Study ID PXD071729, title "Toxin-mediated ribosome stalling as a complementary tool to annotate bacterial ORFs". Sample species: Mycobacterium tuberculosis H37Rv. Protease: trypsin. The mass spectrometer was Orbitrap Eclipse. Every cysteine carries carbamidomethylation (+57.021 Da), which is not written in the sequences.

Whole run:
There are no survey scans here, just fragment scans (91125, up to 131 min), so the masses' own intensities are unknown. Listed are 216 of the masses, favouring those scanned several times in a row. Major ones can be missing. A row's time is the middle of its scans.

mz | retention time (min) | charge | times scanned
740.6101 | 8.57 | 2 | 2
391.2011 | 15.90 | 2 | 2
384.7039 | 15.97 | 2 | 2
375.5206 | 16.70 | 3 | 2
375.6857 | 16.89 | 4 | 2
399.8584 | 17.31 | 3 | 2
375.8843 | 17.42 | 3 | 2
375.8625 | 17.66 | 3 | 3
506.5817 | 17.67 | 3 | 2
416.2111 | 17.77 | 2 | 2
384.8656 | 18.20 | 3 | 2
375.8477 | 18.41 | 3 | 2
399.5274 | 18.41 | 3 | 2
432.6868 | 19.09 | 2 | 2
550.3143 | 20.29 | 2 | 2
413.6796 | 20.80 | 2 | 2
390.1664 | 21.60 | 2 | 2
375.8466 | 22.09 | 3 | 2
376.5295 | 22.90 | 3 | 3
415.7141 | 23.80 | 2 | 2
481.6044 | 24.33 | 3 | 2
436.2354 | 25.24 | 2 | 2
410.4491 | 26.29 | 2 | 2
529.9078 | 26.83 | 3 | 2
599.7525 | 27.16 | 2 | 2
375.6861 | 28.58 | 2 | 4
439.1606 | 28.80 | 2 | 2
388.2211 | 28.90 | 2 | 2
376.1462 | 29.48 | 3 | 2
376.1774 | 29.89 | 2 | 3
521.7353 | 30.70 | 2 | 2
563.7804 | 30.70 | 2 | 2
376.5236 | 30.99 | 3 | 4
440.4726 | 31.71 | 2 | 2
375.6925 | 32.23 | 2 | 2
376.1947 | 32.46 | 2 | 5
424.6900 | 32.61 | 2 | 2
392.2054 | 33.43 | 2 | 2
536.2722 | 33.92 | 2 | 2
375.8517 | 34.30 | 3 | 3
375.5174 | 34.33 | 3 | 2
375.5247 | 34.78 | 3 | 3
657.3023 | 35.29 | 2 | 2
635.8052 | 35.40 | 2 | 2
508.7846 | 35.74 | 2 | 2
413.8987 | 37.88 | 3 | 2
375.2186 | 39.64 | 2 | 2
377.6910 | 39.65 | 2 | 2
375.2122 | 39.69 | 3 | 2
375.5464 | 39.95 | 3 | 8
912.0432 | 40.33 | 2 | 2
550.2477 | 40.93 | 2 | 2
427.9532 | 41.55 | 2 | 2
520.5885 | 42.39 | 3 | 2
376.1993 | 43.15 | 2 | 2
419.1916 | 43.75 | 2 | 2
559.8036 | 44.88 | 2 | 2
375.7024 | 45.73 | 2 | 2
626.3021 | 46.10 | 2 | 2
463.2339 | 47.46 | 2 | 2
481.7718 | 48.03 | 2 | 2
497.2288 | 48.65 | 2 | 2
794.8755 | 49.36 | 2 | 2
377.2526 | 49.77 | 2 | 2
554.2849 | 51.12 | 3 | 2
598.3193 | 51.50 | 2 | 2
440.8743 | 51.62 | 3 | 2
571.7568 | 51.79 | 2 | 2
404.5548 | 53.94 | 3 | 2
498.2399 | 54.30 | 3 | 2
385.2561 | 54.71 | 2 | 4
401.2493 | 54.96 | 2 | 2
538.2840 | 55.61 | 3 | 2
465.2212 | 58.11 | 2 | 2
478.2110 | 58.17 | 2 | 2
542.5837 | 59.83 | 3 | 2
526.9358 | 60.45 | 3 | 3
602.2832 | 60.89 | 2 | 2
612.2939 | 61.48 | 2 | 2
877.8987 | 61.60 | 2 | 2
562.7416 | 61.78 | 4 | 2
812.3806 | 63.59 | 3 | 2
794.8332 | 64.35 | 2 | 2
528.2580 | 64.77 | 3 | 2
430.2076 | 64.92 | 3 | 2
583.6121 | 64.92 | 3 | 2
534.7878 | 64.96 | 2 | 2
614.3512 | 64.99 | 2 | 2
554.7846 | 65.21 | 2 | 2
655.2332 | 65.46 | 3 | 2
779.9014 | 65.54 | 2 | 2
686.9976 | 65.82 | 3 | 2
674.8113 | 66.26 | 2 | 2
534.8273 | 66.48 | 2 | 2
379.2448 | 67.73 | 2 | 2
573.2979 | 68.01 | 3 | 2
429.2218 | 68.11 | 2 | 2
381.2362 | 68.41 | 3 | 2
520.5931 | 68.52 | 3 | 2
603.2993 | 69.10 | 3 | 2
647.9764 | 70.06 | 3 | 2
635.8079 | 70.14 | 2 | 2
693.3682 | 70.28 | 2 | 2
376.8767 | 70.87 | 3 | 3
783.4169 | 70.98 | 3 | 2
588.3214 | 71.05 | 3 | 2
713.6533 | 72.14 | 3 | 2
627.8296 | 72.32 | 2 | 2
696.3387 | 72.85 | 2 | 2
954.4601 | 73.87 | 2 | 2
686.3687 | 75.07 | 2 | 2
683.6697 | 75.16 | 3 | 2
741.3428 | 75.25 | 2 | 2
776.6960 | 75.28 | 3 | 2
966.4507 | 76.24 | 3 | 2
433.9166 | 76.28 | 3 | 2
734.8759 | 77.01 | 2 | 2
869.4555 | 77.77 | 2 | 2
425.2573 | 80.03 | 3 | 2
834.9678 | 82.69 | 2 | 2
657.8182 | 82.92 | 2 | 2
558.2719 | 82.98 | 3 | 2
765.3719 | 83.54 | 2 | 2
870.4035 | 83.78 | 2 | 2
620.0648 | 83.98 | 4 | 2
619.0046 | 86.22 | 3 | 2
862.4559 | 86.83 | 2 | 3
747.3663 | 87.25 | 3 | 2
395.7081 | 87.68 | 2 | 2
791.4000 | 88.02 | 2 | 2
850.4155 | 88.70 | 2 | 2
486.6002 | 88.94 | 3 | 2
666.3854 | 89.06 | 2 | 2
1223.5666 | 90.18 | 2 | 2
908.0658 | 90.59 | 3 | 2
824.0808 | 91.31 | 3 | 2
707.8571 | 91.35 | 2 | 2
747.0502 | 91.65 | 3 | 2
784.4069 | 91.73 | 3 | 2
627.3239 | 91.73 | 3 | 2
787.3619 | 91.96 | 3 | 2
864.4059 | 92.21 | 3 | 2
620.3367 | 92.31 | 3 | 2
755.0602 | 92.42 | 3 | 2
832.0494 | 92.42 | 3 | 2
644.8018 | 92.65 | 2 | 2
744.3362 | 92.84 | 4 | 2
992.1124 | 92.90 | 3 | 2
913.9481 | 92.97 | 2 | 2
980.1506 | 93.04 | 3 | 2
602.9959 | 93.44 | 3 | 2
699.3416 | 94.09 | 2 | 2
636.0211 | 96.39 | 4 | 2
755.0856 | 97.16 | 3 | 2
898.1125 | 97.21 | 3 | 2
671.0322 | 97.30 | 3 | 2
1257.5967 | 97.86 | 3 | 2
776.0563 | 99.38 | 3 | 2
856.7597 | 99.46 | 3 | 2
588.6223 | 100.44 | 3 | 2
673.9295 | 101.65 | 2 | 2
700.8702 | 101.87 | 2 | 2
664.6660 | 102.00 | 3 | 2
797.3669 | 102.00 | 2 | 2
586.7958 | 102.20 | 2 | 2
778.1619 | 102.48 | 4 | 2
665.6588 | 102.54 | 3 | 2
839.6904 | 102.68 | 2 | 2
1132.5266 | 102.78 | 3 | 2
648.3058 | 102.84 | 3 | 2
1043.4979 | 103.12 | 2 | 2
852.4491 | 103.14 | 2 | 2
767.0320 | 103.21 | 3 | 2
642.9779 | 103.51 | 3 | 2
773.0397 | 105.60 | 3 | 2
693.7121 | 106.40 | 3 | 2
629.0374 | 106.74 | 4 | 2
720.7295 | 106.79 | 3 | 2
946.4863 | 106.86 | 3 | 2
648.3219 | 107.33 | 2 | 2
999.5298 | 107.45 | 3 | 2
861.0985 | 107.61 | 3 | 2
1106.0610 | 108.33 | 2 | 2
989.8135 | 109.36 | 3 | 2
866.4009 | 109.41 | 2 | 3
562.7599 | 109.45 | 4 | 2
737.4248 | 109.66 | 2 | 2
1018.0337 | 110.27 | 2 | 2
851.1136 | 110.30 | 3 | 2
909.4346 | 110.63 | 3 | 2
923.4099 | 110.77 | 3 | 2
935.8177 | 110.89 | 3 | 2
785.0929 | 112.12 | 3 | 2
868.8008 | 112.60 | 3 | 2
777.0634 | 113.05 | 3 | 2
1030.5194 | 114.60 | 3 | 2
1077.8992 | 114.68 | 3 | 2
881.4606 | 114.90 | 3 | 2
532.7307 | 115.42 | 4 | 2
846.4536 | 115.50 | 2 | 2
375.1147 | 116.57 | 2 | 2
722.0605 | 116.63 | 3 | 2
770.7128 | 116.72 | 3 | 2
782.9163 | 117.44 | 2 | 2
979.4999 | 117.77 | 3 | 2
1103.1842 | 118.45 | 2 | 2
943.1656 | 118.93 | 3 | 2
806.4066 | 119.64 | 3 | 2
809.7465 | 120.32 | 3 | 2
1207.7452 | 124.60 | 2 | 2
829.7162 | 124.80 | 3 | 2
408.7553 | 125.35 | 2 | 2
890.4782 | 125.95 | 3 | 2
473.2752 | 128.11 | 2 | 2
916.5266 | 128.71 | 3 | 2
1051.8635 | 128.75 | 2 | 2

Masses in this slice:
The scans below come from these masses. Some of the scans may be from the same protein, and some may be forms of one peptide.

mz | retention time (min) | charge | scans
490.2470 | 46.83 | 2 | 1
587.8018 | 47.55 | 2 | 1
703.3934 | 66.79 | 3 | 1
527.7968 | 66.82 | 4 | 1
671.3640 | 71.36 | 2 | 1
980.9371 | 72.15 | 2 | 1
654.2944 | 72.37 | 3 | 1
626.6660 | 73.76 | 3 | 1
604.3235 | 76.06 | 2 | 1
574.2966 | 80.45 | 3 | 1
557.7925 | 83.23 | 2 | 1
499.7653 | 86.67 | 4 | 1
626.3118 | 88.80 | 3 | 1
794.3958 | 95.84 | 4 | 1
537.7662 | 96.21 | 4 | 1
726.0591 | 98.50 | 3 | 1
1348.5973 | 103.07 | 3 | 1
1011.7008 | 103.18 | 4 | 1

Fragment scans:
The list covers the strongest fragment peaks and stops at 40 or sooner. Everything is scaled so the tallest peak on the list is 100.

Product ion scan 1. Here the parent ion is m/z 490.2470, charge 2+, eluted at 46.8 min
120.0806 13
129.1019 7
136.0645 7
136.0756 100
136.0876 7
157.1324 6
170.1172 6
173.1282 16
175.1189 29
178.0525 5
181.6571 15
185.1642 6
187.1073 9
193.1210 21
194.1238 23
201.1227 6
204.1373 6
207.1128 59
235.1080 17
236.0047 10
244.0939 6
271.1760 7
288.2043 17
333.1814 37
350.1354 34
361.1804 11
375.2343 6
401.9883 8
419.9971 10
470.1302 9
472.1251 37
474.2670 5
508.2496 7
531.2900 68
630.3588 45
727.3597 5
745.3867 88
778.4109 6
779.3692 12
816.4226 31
Leading candidate: YADVGGELR - 0.99
Peak labels:
136.0756  imm(Y)
175.1189  y(1)+
207.1128  a(2)+
235.1080  b(2)+
244.0939  internal GGE
271.1760  y(2)-NH3+
288.2043  y(2)+
350.1354  b(3)+
474.2670  y(4)+
531.2900  y(5)+
630.3588  y(6)+
745.3867  y(7)+
816.4226  y(8)+

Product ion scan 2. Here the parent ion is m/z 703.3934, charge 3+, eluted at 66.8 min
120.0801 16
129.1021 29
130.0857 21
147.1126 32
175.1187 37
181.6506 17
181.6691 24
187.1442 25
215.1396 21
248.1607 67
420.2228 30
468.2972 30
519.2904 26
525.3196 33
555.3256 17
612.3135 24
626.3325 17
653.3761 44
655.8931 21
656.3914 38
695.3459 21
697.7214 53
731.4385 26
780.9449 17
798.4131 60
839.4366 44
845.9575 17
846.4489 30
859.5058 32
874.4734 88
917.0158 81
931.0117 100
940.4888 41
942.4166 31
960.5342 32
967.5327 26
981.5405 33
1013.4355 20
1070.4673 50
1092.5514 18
Leading candidate: RVVAEGGEPAAGRPVLMGITK - 0.90
Peak labels:
120.0801  b(2)-NH3++
129.1021  y(1)-H2O+
130.0857  y(1)-NH3+
147.1126  y(1)+
248.1607  y(2)+
555.3256  b(5)+
655.8931  y(13)++
697.7214  prec-NH3+++
798.4131  b(8)+
845.9575  b(17)++
874.4734  b(18)++
931.0117  b(19)++
967.5327  y(20)-H2O++
981.5405  b(20)++

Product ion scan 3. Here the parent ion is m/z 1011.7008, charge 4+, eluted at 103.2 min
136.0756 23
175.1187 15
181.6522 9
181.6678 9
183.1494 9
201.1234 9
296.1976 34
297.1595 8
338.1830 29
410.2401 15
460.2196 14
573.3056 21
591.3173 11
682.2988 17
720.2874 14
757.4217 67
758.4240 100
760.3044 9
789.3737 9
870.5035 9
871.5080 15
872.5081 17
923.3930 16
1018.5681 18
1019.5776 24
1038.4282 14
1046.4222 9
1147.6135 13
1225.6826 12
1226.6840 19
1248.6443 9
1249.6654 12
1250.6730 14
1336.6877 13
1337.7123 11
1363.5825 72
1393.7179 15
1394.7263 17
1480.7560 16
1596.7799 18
Leading candidate: AAAYTIPSYEDQYYSPDFGAATGAAVPLDDYGYSDYR - 0.60
Peak labels:
136.0756  imm(Y)
175.1187  y(1)+
338.1830  y(2)+
460.2196  b(5)-H2O+
573.3056  b(6)-H2O+
591.3173  b(6)+
682.2988  y(11)++
720.2874  internal PSYEDQ
923.3930  y(7)+
1038.4282  y(8)+
1363.5825  y(11)+

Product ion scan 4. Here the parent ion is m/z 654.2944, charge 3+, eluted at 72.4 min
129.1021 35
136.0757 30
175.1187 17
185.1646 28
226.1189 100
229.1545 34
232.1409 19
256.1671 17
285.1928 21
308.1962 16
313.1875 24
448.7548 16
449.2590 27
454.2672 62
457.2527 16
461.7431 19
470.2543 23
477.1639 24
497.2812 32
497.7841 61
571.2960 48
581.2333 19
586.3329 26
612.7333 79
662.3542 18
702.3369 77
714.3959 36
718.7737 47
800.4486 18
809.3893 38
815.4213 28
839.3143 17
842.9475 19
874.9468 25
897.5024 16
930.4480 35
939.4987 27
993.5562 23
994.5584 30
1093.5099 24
Leading candidate: GVGVVIPDPCQQCM(+15.99)GDGR - 0.90
Peak labels:
129.1021  a(2)+
175.1187  y(1)+
232.1409  y(2)+
285.1928  a(4)+
313.1875  b(4)+
612.7333  y(10)++
718.7737  y(12)++
839.3143  y(7)+

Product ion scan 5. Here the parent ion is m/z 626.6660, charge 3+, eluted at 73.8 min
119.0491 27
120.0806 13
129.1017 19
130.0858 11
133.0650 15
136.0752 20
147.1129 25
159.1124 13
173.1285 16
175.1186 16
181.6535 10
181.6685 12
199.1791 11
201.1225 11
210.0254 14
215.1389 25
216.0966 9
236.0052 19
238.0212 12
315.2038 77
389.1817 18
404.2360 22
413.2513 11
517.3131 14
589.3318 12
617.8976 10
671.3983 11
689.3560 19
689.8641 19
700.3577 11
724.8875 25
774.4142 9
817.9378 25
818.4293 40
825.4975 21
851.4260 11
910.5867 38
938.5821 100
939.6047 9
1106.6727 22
Leading candidate: EISVAYEVLSDPDKRR at M+1 - 0.90
Peak labels:
136.0752  imm(Y)
175.1186  y(1)+
215.1389  a(2)+
671.3983  y(5)+
689.3560  y(11)++
689.8641  y(11)++ isotope
724.8875  y(12)++
774.4142  y(13)++
817.9378  y(14)++

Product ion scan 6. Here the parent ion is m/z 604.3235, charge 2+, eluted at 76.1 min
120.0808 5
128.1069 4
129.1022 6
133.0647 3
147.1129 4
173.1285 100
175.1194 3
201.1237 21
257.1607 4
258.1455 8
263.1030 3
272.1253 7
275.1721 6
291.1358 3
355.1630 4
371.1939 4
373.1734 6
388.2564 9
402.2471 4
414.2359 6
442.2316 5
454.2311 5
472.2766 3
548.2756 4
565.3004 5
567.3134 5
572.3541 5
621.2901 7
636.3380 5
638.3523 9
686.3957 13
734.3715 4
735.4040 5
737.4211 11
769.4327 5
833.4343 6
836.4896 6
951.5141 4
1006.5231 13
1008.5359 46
Leading candidate: M(+31.99)LVPGLVDFGK - 0.30; else TAAENDFVVLK at M+1 - 0.05
Peak labels, assuming the first:
120.0808  imm(F)
129.1022  y(1)-H2O+
147.1129  y(1)+
548.2756  y(5)-NH3+
565.3004  y(5)+
735.4040  y(7)+

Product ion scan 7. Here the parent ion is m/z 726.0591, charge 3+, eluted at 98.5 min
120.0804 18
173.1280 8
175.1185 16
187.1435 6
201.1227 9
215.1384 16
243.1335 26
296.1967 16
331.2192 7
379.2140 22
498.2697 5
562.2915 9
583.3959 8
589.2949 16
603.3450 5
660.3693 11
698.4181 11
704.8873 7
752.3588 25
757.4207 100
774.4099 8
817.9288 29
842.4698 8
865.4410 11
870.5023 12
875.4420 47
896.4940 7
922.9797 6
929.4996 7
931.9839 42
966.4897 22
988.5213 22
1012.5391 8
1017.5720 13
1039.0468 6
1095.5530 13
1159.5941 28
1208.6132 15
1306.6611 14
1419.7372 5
Leading candidate: RVTIIDSGSTEFLPGSLIDR - 0.99
Peak labels:
120.0804  b(2)-NH3++
173.1280  internal VT-CO
175.1185  y(1)+
187.1435  internal TI-CO
201.1227  internal VT
215.1384  internal TI
379.2140  y(7)++
583.3959  b(5)+
603.3450  y(5)+
660.3693  y(6)+
698.4181  b(6)+
757.4207  y(7)+
842.4698  b(8)+
870.5023  y(8)+
929.4996  b(9)+
1012.5391  b(10)-H2O+
1017.5720  y(9)+
1159.5941  b(11)+
1306.6611  b(12)+
1419.7372  b(13)+

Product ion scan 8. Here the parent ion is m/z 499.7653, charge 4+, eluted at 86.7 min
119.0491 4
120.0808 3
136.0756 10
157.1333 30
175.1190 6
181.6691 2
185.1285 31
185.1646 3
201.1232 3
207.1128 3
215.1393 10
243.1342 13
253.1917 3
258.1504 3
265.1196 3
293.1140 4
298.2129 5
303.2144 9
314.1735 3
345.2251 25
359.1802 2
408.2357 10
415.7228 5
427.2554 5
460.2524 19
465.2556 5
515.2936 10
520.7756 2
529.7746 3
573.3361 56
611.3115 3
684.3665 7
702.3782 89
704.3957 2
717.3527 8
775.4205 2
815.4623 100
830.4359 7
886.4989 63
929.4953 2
Leading candidate: FKEISVAYEVLSDPDKR - 0.90
Peak labels:
120.0808  imm(F)
136.0756  imm(Y)
175.1190  y(1)+
258.1504  y(4)++
303.2144  y(2)+
359.1802  y(6)++
415.7228  y(7)++
465.2556  y(8)++
515.2936  y(4)+
520.7756  y(9)-H2O++
529.7746  y(9)++
611.3115  y(10)++
704.3957  b(6)+
717.3527  y(6)+
830.4359  y(7)+

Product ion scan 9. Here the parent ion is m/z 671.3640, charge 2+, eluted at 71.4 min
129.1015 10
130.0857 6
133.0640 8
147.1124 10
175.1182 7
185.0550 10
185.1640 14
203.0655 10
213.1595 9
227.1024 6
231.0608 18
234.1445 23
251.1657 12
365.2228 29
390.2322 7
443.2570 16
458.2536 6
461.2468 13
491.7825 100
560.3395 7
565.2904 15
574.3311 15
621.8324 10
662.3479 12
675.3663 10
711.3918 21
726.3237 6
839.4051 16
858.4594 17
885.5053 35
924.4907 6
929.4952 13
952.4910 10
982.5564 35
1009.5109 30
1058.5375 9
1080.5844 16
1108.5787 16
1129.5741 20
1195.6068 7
Leading candidate: ARDYYGLLGVSK - 0.95
Peak labels:
129.1015  y(1)-H2O+
130.0857  y(1)-NH3+
147.1124  y(1)+
234.1445  y(2)+
390.2322  y(4)+
662.3479  prec-H2O++
726.3237  b(6)+
839.4051  b(7)+
924.4907  a(8)+
952.4910  b(8)+
1009.5109  b(9)+
1080.5844  a(10)+
1108.5787  b(10)+
1195.6068  b(11)+
Probable second peptide in the scan: VLAEAFHIAASGR (2+, m/z 671.37): y(1)+ 175.1182, b(2)+ 213.1595, y(5)+ 461.2468, y(6)+ 574.3311, y(7)+ 711.3918, y(8)+ 858.4594, y(9)+ 929.4952, y(10)+ 1058.5375, y(11)+ 1129.5741

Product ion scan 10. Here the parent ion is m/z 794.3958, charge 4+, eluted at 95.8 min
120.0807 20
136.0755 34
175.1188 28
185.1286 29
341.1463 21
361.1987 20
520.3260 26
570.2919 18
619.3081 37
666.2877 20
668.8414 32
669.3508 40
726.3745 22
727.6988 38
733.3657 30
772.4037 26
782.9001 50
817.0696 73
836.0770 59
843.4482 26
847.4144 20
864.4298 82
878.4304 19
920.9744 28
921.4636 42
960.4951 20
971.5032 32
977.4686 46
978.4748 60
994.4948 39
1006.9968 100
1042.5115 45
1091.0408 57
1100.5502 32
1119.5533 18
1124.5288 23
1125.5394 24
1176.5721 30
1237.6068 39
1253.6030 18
Leading candidate: LAAQGEVGPGGGPAGDLYVEVHEQAHDVFVR - 0.99
Peak labels:
120.0807  imm(F)
136.0755  imm(Y)
175.1188  y(1)+
185.1286  b(2)+
341.1463  internal PAGD
520.3260  y(4)+
570.2919  b(6)+
619.3081  y(10)++
668.8414  y(11)++
669.3508  b(7)+
726.3745  b(8)+
727.6988  y(19)+++
733.3657  y(12)++
772.4037  y(6)+
782.9001  y(13)++
817.0696  y(23)+++
836.0770  y(24)+++
843.4482  y(7)+
847.4144  b(26)+++
864.4298  y(14)++
920.9744  y(15)++
971.5032  y(8)+
977.4686  b(12)-NH3+
978.4748  y(16)++
994.4948  b(12)+
1006.9968  y(17)++
1042.5115  y(18)++
1091.0408  y(19)++
1100.5502  y(9)+
1119.5533  y(20)++
1176.5721  y(22)++
1237.6068  y(10)+
1253.6030  y(24)++

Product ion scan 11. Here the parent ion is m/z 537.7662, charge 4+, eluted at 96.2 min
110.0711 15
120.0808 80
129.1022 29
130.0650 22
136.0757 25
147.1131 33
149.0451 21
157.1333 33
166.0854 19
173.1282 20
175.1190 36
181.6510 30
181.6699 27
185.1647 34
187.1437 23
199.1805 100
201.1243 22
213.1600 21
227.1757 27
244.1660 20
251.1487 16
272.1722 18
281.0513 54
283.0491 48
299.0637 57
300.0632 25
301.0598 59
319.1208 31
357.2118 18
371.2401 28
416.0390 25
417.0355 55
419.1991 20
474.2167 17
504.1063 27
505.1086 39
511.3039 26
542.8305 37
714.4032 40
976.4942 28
Leading candidate: no confident match

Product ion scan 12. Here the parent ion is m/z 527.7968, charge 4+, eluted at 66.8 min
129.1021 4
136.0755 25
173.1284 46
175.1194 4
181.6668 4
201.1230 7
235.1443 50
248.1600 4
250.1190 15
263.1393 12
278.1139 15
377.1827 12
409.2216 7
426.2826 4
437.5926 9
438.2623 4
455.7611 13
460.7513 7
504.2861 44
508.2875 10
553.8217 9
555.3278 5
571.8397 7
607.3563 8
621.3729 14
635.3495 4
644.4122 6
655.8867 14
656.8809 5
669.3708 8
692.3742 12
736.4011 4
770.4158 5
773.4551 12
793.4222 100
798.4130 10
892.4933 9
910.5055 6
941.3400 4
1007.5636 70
The same neutral mass as scan 2, in a different charge state and at about the same time. Recurring here: that scan's b(5)+, b(8)+, y(2)+ and y(13)++.
Leading candidate: RVVAEGGEPAAGRPVLMGITK - 0.90
Peak labels:
129.1021  y(1)-H2O+
201.1230  y(4)-NH3++
248.1600  y(2)+
426.2826  b(4)+
437.5926  y(13)+++
555.3278  b(5)+
571.8397  y(11)++
607.3563  y(12)++
655.8867  y(13)++
669.3708  b(7)+
770.4158  a(8)+
798.4130  b(8)+
Probable second peptide in the scan: YVGDLVAYR (2+, m/z 528.28): y(1)+ 175.1194, b(2)+ 263.1393, y(3)+ 409.2216, y(4)+ 508.2875, y(5)+ 621.3729, y(6)+ 736.4011, y(7)+ 793.4222, y(8)+ 892.4933

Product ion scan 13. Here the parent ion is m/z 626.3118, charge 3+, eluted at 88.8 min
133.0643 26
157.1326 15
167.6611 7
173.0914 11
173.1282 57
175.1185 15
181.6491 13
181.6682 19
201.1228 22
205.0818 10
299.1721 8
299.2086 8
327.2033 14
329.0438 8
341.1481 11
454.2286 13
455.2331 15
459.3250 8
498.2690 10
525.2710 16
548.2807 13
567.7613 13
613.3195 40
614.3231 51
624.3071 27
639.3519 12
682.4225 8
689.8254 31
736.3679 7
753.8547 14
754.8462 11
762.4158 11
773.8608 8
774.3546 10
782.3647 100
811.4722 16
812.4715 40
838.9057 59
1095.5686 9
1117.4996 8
Leading candidate: SLLGQMLTSRPCPTCR - 0.90
Peak labels:
173.1282  a(2)+
175.1185  y(1)+
201.1228  b(2)+
299.1721  internal LGQ
567.7613  y(9)++
624.3071  y(10)++
689.8254  y(11)++
753.8547  y(12)++
782.3647  y(13)++
838.9057  y(14)++
1117.4996  y(9)-NH3+

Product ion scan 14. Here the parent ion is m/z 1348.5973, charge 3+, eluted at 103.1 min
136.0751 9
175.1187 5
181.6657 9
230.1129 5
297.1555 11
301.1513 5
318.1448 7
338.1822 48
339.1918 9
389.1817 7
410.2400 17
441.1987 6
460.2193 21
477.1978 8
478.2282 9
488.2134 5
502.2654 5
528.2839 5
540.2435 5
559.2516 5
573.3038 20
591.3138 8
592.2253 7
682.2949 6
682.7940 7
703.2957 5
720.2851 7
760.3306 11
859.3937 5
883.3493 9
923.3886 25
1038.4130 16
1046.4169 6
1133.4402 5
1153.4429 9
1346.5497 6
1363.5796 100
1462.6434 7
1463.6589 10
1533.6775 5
Leading candidate: AAAYTIPSYEDQYYSPDFGAATGAAVPLDDYGYSDYR - 0.90
Peak labels:
136.0751  imm(Y)
175.1187  y(1)+
230.1129  internal ATG
301.1513  internal GAAT
338.1822  y(2)+
441.1987  internal PLDD
460.2193  b(5)-H2O+
477.1978  internal PSYE
478.2282  b(5)+
488.2134  internal PDFGA
540.2435  y(4)+
559.2516  internal PDFGAA
573.3038  b(6)-H2O+
591.3138  b(6)+
592.2253  internal PSYED
682.2949  y(11)++
682.7940  y(11)++ isotope
703.2957  y(5)+
720.2851  internal PSYEDQ
760.3306  y(6)+
923.3886  y(7)+
1038.4130  y(8)+
1153.4429  y(9)+
1346.5497  y(11)-NH3+
1363.5796  y(11)+
1462.6434  y(12)+
1463.6589  y(12)+ isotope
1533.6775  y(13)+

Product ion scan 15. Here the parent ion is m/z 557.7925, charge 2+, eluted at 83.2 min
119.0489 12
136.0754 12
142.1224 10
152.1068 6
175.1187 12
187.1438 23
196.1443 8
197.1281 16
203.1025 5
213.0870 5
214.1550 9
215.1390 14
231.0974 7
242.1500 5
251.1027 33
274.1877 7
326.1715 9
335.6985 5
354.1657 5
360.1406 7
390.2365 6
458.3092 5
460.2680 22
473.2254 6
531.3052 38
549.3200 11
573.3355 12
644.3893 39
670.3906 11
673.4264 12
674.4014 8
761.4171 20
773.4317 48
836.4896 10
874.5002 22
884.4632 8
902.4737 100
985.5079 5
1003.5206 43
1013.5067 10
Leading candidate: DYYGLLGVSK - 0.90
Peak labels:
136.0754  imm(Y)
251.1027  a(2)+
390.2365  y(4)+
673.4264  y(7)+
836.4896  y(8)+

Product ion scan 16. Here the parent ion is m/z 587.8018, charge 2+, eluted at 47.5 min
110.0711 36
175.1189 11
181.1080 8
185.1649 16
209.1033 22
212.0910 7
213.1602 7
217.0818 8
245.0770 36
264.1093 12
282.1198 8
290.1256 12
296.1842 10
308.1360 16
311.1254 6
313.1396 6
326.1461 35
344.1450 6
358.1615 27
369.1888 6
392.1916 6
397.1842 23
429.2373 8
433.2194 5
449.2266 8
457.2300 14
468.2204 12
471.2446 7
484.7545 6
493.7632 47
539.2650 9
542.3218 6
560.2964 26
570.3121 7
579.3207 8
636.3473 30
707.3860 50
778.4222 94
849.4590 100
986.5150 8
Leading candidate: STHAAAGGLFSR - 0.99
Peak labels:
110.0711  imm(H)
175.1189  y(1)+
181.1080  internal HA-CO
209.1033  internal HA
308.1360  b(3)-H2O+
326.1461  b(3)+
369.1888  a(4)+
392.1916  y(3)-NH3+
397.1842  b(4)+
457.2300  b(10)++
468.2204  b(5)+
484.7545  y(10)-H2O++
493.7632  y(10)++
579.3207  y(5)+
636.3473  y(6)+
707.3860  y(7)+
778.4222  y(8)+
849.4590  y(9)+
986.5150  y(10)+

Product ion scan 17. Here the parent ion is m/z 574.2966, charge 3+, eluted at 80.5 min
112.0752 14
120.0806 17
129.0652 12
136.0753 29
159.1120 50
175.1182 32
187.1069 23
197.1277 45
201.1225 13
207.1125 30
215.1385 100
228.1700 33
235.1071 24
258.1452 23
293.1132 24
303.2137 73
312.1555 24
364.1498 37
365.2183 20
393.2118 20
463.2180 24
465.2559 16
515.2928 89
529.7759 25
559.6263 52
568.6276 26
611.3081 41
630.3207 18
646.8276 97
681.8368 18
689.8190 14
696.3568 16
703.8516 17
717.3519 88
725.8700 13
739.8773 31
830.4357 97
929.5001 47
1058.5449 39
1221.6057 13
Against scan 8, the neutral mass is about 275.16 Da lighter. Recurring here: scan 8's y(1)+, y(2)+, y(4)+, y(6)+, y(7)+, y(8)++, y(9)++ and y(10)++.
Leading candidate: EISVAYEVLSDPDKR - 0.99
Peak labels:
136.0753  imm(Y)
159.1120  internal SV-CO
175.1182  y(1)+
187.1069  internal SV
201.1225  internal IS
207.1125  internal AY-CO
215.1385  a(2)+
235.1071  internal AY
258.1452  internal SVA
293.1132  internal YE
303.2137  y(2)+
312.1555  b(3)-H2O+
364.1498  internal AYE
463.2180  internal VAYE
465.2559  y(8)++
515.2928  y(4)+
529.7759  y(9)++
611.3081  y(10)++
630.3207  y(5)+
646.8276  y(11)++
696.3568  y(12)++
717.3519  y(6)+
739.8773  y(13)++
830.4357  y(7)+
929.5001  y(8)+
1058.5449  y(9)+
1221.6057  y(10)+

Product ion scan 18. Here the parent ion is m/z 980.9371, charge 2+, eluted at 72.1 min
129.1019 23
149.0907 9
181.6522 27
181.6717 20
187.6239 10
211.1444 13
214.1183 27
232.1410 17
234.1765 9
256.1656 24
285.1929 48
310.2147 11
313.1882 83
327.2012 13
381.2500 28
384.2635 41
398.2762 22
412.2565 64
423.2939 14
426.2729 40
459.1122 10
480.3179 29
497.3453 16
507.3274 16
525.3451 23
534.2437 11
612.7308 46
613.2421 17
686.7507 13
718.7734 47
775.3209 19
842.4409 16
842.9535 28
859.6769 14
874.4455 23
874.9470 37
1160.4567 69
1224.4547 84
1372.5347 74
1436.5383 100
The same neutral mass as scan 4, in a different charge state and at about the same time. Recurring here: scan 4's b(4)+, y(2)+, y(10)++ and y(12)++.
Leading candidate: GVGVVIPDPCQQCM(+15.99)GDGR - 0.90
Peak labels:
129.1019  a(2)+
211.1444  internal IP
214.1183  b(3)+
232.1410  y(2)+
256.1656  internal VGV
285.1929  a(4)+
310.2147  internal VIP
313.1882  b(4)+
384.2635  a(5)+
412.2565  b(5)+
497.3453  a(6)+
507.3274  b(6)-H2O+
525.3451  b(6)+
612.7308  y(10)++
718.7734  y(12)++
775.3209  y(13)++
1160.4567  y(10)-CH4SO+
1224.4547  y(10)+
1372.5347  y(12)-CH4SO+
1436.5383  y(12)+

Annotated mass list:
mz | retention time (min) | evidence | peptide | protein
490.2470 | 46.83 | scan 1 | YADVGGELR | panB
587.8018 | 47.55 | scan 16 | STHAAAGGLFSR | dnaJ2
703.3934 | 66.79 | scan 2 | RVVAEGGEPAAGRPVLMGITK | rpoC
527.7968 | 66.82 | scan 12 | RVVAEGGEPAAGRPVLMGITK | rpoC
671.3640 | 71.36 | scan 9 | ARDYYGLLGVSK | dnaJ2
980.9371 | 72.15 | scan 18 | GVGVVIPDPCQQCM(+15.99)GDGR | dnaJ2
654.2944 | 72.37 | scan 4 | GVGVVIPDPCQQCM(+15.99)GDGR | dnaJ2
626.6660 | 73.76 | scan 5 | EISVAYEVLSDPDKRR at M+1 | dnaJ2
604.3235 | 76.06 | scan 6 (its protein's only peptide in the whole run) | M(+31.99)LVPGLVDFGK (only a guess) | Uncharacterized protein (A0A655F649), if the peptide is right (rests on one peptide)
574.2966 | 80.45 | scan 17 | EISVAYEVLSDPDKR | dnaJ2
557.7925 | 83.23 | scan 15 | DYYGLLGVSK | dnaJ2
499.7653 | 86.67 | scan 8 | FKEISVAYEVLSDPDKR | dnaJ2
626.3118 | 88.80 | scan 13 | SLLGQMLTSRPCPTCR | dnaJ2
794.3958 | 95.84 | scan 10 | LAAQGEVGPGGGPAGDLYVEVHEQAHDVFVR | dnaJ2
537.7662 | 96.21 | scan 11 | not assigned | -
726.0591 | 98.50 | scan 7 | RVTIIDSGSTEFLPGSLIDR | rpoC
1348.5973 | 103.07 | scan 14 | AAAYTIPSYEDQYYSPDFGAATGAAVPLDDYGYSDYR | rpoC
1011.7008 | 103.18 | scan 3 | AAAYTIPSYEDQYYSPDFGAATGAAVPLDDYGYSDYR (uncertain) | rpoC, if the peptide is right

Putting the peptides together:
- Scans 2, 7, 12 and 14: 3 peptides of DNA-directed RNA polymerase subunit beta' (rpoC, P9WGY7). These scans cover residues 1164-1183, 1192-1212 and 1280-1316 of its 1316 residues. Scan 3 may belong here too.
- Scans 4, 5, 8, 9, 10, 13, 15, 16, 17 and 18: 9 peptides of Chaperone protein DnaJ 2 (dnaJ2, P9WNV7). These scans cover residues 2-13, 45-62, 177-210, 233-263 and 363-374 of its 382 residues.